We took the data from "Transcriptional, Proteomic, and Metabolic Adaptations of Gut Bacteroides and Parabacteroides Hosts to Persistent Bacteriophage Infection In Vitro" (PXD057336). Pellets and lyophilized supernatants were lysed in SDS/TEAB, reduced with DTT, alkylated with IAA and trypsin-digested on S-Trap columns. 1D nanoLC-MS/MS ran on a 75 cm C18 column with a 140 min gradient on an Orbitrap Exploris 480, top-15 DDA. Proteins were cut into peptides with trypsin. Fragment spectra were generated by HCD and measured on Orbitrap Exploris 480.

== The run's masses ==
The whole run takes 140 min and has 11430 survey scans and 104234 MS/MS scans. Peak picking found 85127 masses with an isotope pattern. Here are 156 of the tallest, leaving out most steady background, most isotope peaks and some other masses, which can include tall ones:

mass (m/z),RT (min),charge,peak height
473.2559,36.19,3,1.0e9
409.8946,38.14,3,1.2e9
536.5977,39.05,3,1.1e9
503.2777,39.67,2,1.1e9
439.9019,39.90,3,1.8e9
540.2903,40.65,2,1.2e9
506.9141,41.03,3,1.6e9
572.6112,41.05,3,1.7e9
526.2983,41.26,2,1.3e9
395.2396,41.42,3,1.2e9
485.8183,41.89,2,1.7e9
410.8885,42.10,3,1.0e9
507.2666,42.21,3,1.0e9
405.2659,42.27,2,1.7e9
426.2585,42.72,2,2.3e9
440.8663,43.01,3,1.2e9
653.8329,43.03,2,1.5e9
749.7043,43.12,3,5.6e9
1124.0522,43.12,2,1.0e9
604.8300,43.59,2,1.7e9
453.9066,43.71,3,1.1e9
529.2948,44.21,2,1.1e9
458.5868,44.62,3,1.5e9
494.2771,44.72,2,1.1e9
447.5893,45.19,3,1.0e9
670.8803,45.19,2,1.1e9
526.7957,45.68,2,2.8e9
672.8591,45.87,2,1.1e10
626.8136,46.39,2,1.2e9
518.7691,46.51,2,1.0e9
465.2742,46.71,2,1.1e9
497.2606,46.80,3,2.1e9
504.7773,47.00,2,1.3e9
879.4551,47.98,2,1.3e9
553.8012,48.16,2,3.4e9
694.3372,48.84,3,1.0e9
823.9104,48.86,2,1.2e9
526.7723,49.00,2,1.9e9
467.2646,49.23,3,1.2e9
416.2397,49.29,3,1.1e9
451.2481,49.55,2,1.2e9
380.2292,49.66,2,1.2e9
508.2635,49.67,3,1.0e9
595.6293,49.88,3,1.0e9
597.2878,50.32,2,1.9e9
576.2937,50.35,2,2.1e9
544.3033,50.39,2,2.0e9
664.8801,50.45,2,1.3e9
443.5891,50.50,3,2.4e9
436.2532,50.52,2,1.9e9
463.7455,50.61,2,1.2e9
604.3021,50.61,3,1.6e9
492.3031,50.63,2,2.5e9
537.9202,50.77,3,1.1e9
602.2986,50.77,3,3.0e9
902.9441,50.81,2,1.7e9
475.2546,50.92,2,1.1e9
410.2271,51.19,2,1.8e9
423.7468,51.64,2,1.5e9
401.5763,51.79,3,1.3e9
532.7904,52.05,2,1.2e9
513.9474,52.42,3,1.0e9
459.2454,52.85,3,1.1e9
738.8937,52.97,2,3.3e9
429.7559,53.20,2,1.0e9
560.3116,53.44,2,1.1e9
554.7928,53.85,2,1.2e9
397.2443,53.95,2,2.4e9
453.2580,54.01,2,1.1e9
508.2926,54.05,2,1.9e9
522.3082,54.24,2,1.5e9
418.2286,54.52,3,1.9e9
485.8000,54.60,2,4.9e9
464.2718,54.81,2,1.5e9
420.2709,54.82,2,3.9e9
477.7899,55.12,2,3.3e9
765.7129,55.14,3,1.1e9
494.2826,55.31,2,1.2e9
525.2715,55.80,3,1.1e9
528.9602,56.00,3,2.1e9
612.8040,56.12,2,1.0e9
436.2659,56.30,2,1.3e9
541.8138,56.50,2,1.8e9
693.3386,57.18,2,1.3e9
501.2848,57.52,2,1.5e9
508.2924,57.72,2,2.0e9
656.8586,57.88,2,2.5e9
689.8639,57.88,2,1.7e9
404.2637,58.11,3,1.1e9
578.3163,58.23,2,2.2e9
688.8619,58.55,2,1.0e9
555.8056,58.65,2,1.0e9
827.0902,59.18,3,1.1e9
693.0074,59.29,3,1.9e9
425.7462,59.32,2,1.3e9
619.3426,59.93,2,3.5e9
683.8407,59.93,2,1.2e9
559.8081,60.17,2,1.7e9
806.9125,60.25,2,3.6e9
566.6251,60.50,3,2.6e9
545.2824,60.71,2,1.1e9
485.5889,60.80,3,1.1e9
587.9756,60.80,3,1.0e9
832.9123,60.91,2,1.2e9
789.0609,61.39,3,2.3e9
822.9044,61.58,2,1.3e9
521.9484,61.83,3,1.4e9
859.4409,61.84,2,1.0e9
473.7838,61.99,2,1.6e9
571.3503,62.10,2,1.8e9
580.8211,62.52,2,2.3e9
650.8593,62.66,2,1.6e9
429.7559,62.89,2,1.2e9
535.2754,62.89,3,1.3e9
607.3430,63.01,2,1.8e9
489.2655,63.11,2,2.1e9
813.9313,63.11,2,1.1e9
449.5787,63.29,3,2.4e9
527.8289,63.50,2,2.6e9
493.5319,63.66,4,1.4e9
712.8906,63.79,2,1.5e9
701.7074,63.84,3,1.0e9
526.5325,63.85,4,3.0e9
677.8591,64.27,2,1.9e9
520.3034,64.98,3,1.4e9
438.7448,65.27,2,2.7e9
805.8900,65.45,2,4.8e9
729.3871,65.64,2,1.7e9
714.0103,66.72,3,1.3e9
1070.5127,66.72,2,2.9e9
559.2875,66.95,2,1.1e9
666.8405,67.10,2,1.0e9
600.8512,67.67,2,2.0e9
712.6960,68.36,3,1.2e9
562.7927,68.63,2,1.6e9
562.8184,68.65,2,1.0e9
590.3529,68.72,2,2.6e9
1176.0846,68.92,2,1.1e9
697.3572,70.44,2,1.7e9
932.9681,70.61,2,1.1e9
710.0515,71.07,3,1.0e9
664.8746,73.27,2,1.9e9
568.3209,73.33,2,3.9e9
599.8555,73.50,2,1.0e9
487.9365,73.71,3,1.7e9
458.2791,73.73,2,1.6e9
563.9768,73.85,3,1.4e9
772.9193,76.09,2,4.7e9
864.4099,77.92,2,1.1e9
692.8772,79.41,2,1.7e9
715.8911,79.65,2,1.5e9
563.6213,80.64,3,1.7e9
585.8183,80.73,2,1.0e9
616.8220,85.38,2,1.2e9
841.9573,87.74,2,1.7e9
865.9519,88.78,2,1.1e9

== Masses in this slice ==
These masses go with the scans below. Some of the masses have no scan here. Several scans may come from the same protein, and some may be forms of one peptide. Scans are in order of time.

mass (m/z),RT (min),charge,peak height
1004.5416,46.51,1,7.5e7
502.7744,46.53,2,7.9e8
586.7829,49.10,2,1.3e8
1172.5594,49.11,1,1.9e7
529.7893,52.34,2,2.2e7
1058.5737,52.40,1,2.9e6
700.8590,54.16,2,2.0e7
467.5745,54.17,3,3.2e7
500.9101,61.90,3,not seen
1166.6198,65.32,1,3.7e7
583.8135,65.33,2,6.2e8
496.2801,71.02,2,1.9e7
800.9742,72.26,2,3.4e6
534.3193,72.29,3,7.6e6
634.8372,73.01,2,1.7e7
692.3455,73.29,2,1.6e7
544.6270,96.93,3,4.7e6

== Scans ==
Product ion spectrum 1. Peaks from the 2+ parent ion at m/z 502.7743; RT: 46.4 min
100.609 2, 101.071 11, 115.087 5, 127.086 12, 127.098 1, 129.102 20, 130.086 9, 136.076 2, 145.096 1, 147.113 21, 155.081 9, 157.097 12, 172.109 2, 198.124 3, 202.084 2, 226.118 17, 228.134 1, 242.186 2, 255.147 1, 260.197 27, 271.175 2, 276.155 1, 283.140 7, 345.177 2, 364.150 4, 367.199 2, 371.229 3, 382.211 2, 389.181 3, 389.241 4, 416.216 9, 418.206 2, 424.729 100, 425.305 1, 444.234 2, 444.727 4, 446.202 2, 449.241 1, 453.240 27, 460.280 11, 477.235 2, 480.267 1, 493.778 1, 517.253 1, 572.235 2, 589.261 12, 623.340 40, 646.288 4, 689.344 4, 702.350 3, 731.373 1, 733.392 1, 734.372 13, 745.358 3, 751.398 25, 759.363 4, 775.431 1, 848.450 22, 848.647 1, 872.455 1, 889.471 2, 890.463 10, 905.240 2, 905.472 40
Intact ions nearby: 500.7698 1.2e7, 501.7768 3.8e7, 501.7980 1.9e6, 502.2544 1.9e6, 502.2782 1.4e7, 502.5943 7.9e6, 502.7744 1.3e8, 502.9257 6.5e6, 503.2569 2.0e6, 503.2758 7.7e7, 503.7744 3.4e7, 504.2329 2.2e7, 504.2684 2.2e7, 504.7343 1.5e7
Proposed peptide: VGPQYAEIK
Est. probability: 0.99
Interpreted peaks: 101.07 is immonium Q; 127.09 is int GP-CO; 129.10 is a2; 130.09 is y1-NH3; 136.08 is immonium Y; 147.11 is y1; 155.08 is int GP; 157.10 is b2; 198.12 is int PQ-CO; 226.12 is int PQ; 242.19 is y2-H2O; 260.20 is y2; 283.14 is int GPQ; 364.15 is int YAE; 367.20 is y6-H2O²⁺; 371.23 is y3-H2O; 382.21 is b4; 389.18 is int PQY; 389.24 is y3; 416.22 is y7-NH3²⁺; 424.73 is y7²⁺; 444.23 is y8-H2O²⁺; 444.73 is y8-NH3²⁺; 446.20 is int GPQY; 453.24 is y8²⁺; 460.28 is y4; 477.24 is int YAEI; 589.26 is int PQYAE; 623.34 is y5; 702.35 is int PQYAEI; 733.39 is y6-H2O; 734.37 is y6-NH3; 745.36 is b7; 751.40 is y6; 848.45 is y7; 905.47 is y8

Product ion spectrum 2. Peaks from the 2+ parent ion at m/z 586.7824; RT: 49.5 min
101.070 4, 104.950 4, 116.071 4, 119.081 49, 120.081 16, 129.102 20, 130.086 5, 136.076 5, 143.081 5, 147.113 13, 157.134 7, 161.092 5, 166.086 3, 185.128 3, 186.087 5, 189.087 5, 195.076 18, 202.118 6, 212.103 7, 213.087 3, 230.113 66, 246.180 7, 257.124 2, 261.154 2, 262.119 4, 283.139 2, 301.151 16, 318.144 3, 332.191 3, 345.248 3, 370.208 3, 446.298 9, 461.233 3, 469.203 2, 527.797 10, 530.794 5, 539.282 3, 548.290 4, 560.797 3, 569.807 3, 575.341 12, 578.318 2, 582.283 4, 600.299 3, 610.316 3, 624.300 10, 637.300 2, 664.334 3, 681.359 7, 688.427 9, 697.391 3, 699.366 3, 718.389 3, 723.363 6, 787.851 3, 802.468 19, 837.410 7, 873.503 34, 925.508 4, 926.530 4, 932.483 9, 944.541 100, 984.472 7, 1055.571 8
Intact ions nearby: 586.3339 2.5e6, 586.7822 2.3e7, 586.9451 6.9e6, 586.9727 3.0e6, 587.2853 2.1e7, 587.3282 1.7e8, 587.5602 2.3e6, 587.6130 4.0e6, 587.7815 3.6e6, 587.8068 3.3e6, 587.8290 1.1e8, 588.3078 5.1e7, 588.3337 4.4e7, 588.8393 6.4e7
Proposed peptide: STFNVYEANK
Est. probability: 0.90
Interpreted peaks: 120.08 is immonium F; 129.10 is y1-H2O; 130.09 is y1-NH3; 136.08 is immonium Y; 147.11 is y1; 161.09 is a2; 189.09 is b2; 261.15 is y2; 318.14 is b3-H2O; 332.19 is y3; 461.23 is y4; 624.30 is y5; 723.36 is y6; 837.41 is y7; 984.47 is y8
Probably mixed in: TQAANIETVVK [z=2] - 230.11 is b2; 246.18 is y2; 301.15 is b3; 345.25 is y3; 575.34 is y5; 802.47 is y7; 873.50 is y8; 944.54 is y9

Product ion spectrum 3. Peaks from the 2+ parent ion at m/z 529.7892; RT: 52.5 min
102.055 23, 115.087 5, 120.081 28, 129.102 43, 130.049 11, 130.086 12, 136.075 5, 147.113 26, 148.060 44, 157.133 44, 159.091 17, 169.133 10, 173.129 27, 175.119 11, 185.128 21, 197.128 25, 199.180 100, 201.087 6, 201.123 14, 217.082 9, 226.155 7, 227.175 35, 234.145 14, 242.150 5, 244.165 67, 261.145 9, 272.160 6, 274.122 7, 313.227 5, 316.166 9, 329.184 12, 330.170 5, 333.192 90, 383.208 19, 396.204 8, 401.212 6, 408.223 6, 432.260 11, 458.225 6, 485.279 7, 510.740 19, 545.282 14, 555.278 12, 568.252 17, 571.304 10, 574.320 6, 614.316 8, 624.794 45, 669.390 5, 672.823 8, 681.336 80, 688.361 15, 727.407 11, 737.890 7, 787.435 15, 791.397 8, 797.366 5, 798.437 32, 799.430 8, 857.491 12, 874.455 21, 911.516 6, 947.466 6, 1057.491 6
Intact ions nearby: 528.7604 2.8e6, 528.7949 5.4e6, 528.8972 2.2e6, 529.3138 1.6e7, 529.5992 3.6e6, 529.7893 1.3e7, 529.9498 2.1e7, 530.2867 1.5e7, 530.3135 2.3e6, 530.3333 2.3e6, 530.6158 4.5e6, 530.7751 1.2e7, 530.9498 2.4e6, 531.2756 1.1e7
Proposed peptide: ALGVKAEELE
Est. probability: 0.99
Interpreted peaks: 102.06 is immonium E; 130.05 is y1-H2O; 148.06 is y1; 157.13 is a2; 185.13 is b2; 226.16 is b5-H2O²⁺; 242.15 is b3; 261.15 is y2; 669.39 is b7; 798.44 is b8; 799.43 is y7-H2O; 874.46 is y8; 911.52 is b9

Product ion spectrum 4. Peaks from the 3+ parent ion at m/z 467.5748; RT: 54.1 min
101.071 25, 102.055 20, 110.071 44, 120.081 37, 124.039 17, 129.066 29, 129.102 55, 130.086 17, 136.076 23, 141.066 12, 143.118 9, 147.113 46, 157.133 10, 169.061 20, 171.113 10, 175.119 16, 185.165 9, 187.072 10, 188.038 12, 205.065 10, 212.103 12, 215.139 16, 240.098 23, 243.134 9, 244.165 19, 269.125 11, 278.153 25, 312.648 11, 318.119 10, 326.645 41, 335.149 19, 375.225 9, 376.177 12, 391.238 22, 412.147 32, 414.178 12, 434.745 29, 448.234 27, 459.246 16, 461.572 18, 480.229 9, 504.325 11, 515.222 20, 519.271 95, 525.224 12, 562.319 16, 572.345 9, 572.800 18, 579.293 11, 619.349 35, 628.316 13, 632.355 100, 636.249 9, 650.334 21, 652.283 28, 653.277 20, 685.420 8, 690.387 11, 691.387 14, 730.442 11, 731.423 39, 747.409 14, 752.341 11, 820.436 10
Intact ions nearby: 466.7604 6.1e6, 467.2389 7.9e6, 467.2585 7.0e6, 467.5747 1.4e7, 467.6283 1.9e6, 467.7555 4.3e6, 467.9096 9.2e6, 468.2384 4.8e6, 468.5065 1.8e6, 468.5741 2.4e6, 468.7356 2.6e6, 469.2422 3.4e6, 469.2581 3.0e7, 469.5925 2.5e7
Proposed peptide: QQFEHVIAIC(cam)R
Est. probability: 0.75
Other possibilities: QQFEHVIALC(cam)R - 0.25
The I/L forms fit the peaks equally well.
Interpreted peaks for the leading candidate: 101.07 is a1; 102.06 is immonium E; 110.07 is immonium H; 120.08 is immonium F; 175.12 is y1; 240.10 is b2-NH3; 326.65 is b5-H2O²⁺; 335.15 is y2; 376.18 is b6-H2O²⁺; 414.18 is int FEH; 434.75 is y7²⁺; 448.23 is y3; 461.57 is p-H2O³⁺; 515.22 is b4-H2O; 519.27 is y4; 572.80 is y9²⁺; 628.32 is y10-NH3²⁺; 632.36 is y5; 652.28 is b5-H2O; 731.42 is y6; 752.34 is b6-NH3
Probably mixed in: EGGADILMK [z=2] - 147.11 is y1; 187.07 is b2; 278.15 is y2; 391.24 is y3; 504.33 is y4; 619.35 is y5; 690.39 is y6; 747.41 is y7

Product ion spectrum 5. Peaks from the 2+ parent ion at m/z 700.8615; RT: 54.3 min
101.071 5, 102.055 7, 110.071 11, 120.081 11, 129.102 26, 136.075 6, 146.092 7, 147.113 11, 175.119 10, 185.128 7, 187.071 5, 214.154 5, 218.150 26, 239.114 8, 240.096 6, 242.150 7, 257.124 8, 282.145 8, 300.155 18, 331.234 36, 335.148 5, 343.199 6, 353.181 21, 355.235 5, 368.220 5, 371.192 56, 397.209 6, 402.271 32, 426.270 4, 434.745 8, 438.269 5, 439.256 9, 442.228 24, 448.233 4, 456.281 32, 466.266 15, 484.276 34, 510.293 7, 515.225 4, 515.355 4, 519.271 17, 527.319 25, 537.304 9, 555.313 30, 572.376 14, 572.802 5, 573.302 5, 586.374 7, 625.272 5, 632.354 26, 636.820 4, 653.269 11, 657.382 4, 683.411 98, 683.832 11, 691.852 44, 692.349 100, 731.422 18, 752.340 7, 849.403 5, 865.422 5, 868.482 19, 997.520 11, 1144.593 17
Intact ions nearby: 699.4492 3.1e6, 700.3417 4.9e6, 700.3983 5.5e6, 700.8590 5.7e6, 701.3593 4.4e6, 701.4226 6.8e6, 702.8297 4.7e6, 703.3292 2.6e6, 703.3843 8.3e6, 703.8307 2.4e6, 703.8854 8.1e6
Proposed peptide: QQFEHVIAIC(cam)R
Est. probability: 0.75
Other possibilities: QQFEHVIALC(cam)R - 0.25
The I/L forms fit the peaks equally well.
Interpreted peaks for the leading candidate: 101.07 is a1; 102.06 is immonium E; 110.07 is immonium H; 120.08 is immonium F; 175.12 is y1; 239.11 is b2-H2O; 240.10 is b2-NH3; 257.12 is b2; 335.15 is y2; 434.75 is y7²⁺; 448.23 is y3; 515.23 is b4-H2O; 519.27 is y4; 572.80 is y9²⁺; 573.30 is y9²⁺ isotope; 632.35 is y5; 653.27 is b5-NH3; 691.85 is p-H2O²⁺; 692.35 is p-NH3²⁺; 731.42 is y6; 752.34 is b6-NH3; 865.42 is b7-NH3; 868.48 is y7; 997.52 is y8; 1144.59 is y9

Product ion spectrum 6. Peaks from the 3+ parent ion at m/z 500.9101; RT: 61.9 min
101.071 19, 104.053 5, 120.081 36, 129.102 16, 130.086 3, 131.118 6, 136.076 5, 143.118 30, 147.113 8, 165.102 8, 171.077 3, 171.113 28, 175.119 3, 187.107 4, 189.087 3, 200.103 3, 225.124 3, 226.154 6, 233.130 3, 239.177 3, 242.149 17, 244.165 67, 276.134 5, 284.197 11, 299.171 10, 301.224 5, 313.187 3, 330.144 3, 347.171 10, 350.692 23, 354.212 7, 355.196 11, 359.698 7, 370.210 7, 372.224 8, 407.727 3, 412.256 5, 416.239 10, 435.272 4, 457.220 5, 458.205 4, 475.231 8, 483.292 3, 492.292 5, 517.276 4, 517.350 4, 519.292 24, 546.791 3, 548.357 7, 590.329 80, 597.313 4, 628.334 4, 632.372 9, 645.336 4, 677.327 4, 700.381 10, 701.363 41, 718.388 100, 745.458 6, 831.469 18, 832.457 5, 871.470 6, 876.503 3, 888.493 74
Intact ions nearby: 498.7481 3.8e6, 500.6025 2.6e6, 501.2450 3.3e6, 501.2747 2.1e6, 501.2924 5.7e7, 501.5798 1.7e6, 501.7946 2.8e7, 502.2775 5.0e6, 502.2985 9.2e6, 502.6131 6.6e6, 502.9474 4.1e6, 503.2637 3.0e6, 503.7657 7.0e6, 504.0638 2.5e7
Proposed peptide: FC(cam)TSEMLDTIRK
Est. probability: 0.90
Interpreted peaks: 104.05 is immonium M; 120.08 is immonium F; 129.10 is y1-H2O; 130.09 is y1-NH3; 147.11 is y1; 517.35 is y4; 546.79 is y9²⁺; 597.31 is y10²⁺; 632.37 is y5; 677.33 is y11²⁺; 745.46 is y6; 876.50 is y7
Probably mixed in: LGIQAFQPK [z=2] - 171.11 is b2; 244.17 is y2; 284.20 is b3; 372.22 is y3; 412.26 is b4; 483.29 is b5; 519.29 is y4; 590.33 is y5; 718.39 is y6; 831.47 is y7; 888.49 is y8

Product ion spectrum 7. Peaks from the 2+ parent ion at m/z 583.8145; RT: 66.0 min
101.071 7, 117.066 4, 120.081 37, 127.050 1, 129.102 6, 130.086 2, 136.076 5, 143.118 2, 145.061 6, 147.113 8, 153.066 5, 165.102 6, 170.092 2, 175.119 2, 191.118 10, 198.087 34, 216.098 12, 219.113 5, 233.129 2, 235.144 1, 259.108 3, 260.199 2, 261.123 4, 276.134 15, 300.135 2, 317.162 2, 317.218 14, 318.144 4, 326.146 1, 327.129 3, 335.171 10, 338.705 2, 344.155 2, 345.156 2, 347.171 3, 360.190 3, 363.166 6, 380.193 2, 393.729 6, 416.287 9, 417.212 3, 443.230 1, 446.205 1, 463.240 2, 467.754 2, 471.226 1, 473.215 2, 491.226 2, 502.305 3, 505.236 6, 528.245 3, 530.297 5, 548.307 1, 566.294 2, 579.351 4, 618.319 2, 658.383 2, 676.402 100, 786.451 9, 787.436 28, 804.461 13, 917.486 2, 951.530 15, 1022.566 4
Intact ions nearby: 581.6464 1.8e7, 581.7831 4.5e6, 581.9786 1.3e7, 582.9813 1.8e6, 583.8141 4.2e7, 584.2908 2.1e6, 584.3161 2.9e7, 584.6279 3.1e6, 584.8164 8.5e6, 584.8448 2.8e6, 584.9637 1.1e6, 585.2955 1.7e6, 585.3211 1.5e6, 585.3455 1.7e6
Proposed peptide: GSAFQPYVGLK
Est. probability: 0.99
Interpreted peaks: 101.07 is immonium Q; 117.07 is a2; 120.08 is immonium F; 127.05 is b2-H2O; 129.10 is y1-H2O; 130.09 is y1-NH3; 136.08 is immonium Y; 145.06 is b2; 147.11 is y1; 191.12 is int AF-CO; 198.09 is b3-H2O; 216.10 is b3; 219.11 is int AF; 233.13 is int PY-CO; 260.20 is y2; 261.12 is int PY; 276.13 is int FQ; 317.22 is y3; 335.17 is a4; 338.71 is y6²⁺; 345.16 is b4-H2O; 347.17 is int AFQ; 360.19 is int PYV; 363.17 is b4; 416.29 is y4; 417.21 is int PYVG; 467.75 is y8-NH3²⁺; 473.22 is b5-H2O; 491.23 is b5; 530.30 is int PYVGL; 579.35 is y5; 676.40 is y6; 787.44 is y7-NH3; 804.46 is y7; 951.53 is y8; 1022.57 is y9

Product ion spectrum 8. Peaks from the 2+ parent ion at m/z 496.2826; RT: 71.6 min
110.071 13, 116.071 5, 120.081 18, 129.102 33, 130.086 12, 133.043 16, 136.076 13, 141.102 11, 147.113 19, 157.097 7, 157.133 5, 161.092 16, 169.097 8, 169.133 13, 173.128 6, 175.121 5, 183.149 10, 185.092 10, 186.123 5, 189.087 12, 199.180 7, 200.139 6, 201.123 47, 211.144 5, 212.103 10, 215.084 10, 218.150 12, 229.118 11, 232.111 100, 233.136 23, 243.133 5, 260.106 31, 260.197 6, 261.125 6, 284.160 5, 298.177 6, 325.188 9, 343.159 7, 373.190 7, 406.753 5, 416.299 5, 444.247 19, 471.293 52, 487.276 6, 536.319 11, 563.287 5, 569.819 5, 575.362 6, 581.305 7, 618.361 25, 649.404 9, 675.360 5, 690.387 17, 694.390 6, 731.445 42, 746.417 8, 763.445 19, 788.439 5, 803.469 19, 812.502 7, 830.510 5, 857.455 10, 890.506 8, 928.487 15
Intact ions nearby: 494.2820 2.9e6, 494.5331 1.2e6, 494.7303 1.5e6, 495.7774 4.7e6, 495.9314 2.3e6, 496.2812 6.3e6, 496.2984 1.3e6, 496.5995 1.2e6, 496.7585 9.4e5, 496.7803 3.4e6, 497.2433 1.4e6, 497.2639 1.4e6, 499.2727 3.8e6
Proposed peptide: TSLDLMLAK
Est. probability: 0.90
Interpreted peaks: 129.10 is y1-H2O; 130.09 is y1-NH3; 147.11 is y1; 161.09 is a2; 189.09 is b2; 200.14 is y2-H2O; 201.12 is y2-NH3; 218.15 is y2; 284.16 is b3-H2O; 487.28 is p-H2O²⁺; 575.36 is y5; 690.39 is y6; 803.47 is y7; 890.51 is y8
Probably mixed in: C(cam)VIFPNLK [z=2] - 260.11 is b2; 260.20 is y2; 373.19 is b3; 471.29 is y4; 618.36 is y5; 731.45 is y6; 830.51 is y7

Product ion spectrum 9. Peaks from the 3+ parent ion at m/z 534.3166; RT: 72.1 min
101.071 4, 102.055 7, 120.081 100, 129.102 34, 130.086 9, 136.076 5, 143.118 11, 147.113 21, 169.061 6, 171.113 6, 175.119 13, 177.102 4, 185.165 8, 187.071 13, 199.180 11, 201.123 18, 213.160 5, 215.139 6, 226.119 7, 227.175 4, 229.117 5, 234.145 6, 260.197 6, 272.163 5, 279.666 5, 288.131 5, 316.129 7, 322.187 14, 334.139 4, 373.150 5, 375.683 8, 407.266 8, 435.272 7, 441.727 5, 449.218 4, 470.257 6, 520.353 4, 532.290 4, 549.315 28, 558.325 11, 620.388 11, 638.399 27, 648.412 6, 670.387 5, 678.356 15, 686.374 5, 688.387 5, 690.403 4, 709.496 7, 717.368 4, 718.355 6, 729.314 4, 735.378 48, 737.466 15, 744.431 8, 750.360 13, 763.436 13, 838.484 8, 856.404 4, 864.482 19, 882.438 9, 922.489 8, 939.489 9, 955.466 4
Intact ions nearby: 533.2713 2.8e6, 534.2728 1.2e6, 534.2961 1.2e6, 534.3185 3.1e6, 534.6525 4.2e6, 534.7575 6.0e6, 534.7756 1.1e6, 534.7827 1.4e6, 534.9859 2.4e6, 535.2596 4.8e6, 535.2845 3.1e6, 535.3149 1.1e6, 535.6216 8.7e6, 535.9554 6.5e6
Proposed peptide: ILRPASVTDQIFIK
Est. probability: 0.99
Interpreted peaks: 101.07 is immonium Q; 120.08 is immonium F; 129.10 is y1-H2O; 130.09 is y1-NH3; 147.11 is y1; 199.18 is a2; 227.18 is b2; 260.20 is y2; 407.27 is y3; 520.35 is y4; 620.39 is b6-H2O; 638.40 is b6; 648.41 is y5; 737.47 is b7; 744.43 is y13²⁺; 763.44 is y6; 864.48 is y7
Probably mixed in: EGFGENLFR [z=2] - 175.12 is y1; 187.07 is b2; 322.19 is y2; 334.14 is b3; 435.27 is y3; 549.32 is y4; 678.36 is y5; 735.38 is y6

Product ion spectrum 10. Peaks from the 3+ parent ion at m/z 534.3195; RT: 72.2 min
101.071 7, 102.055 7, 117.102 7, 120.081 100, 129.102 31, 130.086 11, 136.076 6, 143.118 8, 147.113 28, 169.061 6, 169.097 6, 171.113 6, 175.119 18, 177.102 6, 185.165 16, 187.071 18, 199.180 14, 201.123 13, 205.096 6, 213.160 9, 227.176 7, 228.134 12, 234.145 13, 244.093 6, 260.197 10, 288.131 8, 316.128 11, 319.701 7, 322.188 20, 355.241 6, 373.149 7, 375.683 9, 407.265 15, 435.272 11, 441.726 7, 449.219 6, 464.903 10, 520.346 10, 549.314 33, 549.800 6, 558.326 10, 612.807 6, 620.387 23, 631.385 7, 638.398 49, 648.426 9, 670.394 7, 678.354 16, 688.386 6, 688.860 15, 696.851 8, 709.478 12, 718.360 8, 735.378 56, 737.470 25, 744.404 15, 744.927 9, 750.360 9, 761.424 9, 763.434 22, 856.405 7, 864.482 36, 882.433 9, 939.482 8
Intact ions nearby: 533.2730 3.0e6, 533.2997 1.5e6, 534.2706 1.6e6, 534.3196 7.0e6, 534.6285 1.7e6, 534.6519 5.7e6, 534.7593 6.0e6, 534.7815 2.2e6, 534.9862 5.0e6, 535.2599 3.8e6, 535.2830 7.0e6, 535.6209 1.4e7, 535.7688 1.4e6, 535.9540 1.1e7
The same precursor as scan 9 and at about the same time. Shared peaks include that scan's b6, b7, y1, y2, y3, y4, y6 and y7.
Proposed peptide: ILRPASVTDQIFIK
Est. probability: 0.99
Interpreted peaks: 101.07 is immonium Q; 120.08 is immonium F; 129.10 is y1-H2O; 130.09 is y1-NH3; 147.11 is y1; 199.18 is a2; 227.18 is b2; 260.20 is y2; 319.70 is b6²⁺; 407.27 is y3; 520.35 is y4; 620.39 is b6-H2O; 631.39 is y5-NH3; 638.40 is b6; 737.47 is b7; 763.43 is y6; 864.48 is y7
Probably mixed in: EGFGENLFR [z=2] - 175.12 is y1; 187.07 is b2; 322.19 is y2; 435.27 is y3; 549.31 is y4; 678.35 is y5; 735.38 is y6

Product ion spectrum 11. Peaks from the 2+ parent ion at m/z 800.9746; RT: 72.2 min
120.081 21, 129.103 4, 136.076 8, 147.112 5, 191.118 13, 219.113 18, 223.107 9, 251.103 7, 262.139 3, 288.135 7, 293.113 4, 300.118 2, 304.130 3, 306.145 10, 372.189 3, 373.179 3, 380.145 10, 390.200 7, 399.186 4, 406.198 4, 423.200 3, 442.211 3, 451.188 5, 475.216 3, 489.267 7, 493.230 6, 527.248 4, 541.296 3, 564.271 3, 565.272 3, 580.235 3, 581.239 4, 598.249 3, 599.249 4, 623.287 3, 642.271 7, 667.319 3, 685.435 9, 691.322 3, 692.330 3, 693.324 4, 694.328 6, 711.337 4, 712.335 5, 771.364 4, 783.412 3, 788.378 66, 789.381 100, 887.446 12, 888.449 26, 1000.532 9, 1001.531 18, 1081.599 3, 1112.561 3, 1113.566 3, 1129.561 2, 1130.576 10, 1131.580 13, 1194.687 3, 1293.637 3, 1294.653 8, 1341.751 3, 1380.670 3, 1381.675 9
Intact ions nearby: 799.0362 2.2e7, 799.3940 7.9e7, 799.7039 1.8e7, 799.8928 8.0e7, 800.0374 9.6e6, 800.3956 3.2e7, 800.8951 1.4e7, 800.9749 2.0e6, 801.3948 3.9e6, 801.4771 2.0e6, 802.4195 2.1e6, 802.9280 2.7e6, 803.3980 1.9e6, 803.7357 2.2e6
Proposed peptide: ILRPASVTDQIFIK
Est. probability: 0.90
Interpreted peaks: 120.08 is immonium F; 129.10 is y1-H2O; 147.11 is y1; 1081.60 is b10; 1194.69 is b11; 1341.75 is b12
Probably mixed in: FASYELVPSDVQDK [z=2] - 219.11 is b2; 262.14 is y2; 306.15 is b3; 390.20 is y3; 489.27 is y4; 598.25 is b5; 691.32 is y6; 711.34 is b6; 788.38 is y7; 887.45 is y8; 1000.53 is y9

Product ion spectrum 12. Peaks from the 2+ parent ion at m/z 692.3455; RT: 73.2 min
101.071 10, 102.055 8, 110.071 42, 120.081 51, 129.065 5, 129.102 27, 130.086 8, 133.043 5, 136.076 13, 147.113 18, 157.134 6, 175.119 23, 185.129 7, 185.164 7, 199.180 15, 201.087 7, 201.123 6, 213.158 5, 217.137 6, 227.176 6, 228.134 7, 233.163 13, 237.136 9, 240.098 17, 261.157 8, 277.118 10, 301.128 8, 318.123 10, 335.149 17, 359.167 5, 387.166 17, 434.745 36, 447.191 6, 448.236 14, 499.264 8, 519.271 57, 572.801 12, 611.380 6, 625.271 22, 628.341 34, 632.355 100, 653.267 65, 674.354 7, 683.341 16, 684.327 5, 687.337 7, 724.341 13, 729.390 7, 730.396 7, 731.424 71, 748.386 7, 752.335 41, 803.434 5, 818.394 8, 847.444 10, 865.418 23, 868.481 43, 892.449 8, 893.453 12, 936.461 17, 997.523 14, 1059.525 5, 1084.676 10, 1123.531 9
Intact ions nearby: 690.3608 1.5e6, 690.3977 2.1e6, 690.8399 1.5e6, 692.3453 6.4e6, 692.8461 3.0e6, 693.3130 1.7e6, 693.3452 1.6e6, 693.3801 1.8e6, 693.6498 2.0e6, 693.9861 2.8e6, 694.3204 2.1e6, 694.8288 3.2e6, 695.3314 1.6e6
Proposed peptide: (pyro)-QQFEHVIAIC(cam)R
Est. probability: 0.75
Other possibilities: (pyro)-QQFEHVIALC(cam)R - 0.25
The I/L forms fit the peaks equally well.
Interpreted peaks for the leading candidate: 101.07 is immonium Q; 102.06 is immonium E; 110.07 is immonium H; 120.08 is immonium F; 133.04 is immonium C(cam); 157.13 is int IA-CO; 175.12 is y1; 185.13 is int IA; 185.16 is int VI-CO; 213.16 is int VI; 237.14 is int HV; 240.10 is b2; 277.12 is int FE; 318.12 is y2-NH3; 335.15 is y2; 359.17 is a3; 387.17 is b3; 434.75 is y7²⁺; 448.24 is y3; 499.26 is y8²⁺; 519.27 is y4; 572.80 is y9²⁺; 625.27 is a5; 632.36 is y5; 653.27 is b5; 683.34 is p-H2O²⁺; 724.34 is a6; 731.42 is y6; 752.34 is b6; 865.42 is b7; 868.48 is y7; 936.46 is b8; 997.52 is y8

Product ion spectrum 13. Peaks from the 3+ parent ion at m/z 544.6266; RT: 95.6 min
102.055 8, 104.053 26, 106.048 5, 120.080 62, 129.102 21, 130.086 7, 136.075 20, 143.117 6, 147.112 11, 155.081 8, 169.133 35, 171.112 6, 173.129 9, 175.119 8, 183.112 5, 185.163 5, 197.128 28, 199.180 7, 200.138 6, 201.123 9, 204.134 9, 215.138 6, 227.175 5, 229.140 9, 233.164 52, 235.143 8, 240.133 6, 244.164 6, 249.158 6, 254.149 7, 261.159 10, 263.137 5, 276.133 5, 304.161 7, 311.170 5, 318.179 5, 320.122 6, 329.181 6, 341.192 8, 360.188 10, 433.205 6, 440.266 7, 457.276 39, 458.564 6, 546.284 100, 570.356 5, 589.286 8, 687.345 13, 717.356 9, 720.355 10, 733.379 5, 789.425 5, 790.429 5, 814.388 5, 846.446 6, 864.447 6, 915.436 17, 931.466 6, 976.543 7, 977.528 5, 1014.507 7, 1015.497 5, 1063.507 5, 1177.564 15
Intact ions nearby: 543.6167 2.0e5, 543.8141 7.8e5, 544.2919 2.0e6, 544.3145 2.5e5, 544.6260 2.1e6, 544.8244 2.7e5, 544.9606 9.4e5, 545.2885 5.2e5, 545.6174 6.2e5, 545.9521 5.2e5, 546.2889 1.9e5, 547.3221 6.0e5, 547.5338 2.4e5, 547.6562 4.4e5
Proposed peptide: no confident match

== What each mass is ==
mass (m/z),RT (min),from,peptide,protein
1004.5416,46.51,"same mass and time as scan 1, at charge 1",VGPQYAEIK,Outer membrane protein beta-barrel domain-containing protein (A0A139LVC2)
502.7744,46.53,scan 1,VGPQYAEIK,Outer membrane protein beta-barrel domain-containing protein (A0A139LVC2)
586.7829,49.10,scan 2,STFNVYEANK,Outer membrane protein beta-barrel domain-containing protein (A0A139LVC2)
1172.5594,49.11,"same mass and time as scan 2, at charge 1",STFNVYEANK,Outer membrane protein beta-barrel domain-containing protein (A0A139LVC2)
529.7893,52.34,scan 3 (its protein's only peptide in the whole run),ALGVKAEELE,L-selectin (A0A3E4KY41) (rests on one peptide)
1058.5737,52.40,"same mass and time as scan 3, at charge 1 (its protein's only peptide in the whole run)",ALGVKAEELE,L-selectin (A0A3E4KY41) (rests on one peptide)
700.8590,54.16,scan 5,QQFEHVIAIC(cam)R (I or L uncertain),Nucleotide modification associated domain-containing protein (A0A6N2XGX0)
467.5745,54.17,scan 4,QQFEHVIAIC(cam)R (I or L uncertain),Nucleotide modification associated domain-containing protein (A0A6N2XGX0)
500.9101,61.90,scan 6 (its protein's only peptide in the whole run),FC(cam)TSEMLDTIRK,Mechanosensitive ion channel family protein (A0A3E4KSM8) (rests on one peptide)
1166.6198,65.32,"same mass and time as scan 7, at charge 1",GSAFQPYVGLK,Outer membrane protein beta-barrel domain-containing protein (A0A139LVC2)
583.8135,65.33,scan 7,GSAFQPYVGLK,Outer membrane protein beta-barrel domain-containing protein (A0A139LVC2)
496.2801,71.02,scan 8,TSLDLMLAK,Nucleotide modification associated domain-containing protein (A0A6N2XGX0)
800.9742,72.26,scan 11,ILRPASVTDQIFIK,Nucleotide modification associated domain-containing protein (A0A6N2XGX0)
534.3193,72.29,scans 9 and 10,ILRPASVTDQIFIK,Nucleotide modification associated domain-containing protein (A0A6N2XGX0)
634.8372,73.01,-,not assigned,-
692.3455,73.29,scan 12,(pyro)-QQFEHVIAIC(cam)R (I or L uncertain),Nucleotide modification associated domain-containing protein (A0A6N2XGX0)
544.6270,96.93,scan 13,not assigned,-

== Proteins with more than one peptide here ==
- Scans 1, 2 and 7: 3 peptides of Outer membrane protein beta-barrel domain-containing protein (HMPREF2531_00184, A0A139LVC2, Bacteroides intestinalis). These scans cover residues 122-151 of its 209 residues.
- Scans 4, 5, 8, 9, 10, 11 and 12: 3 peptides of Nucleotide modification associated domain-containing protein (BILFYP9_04863, A0A6N2XGX0, Bacteroides intestinalis). These scans cover residues 13-23, 39-52 and 114-122 of its 187 residues.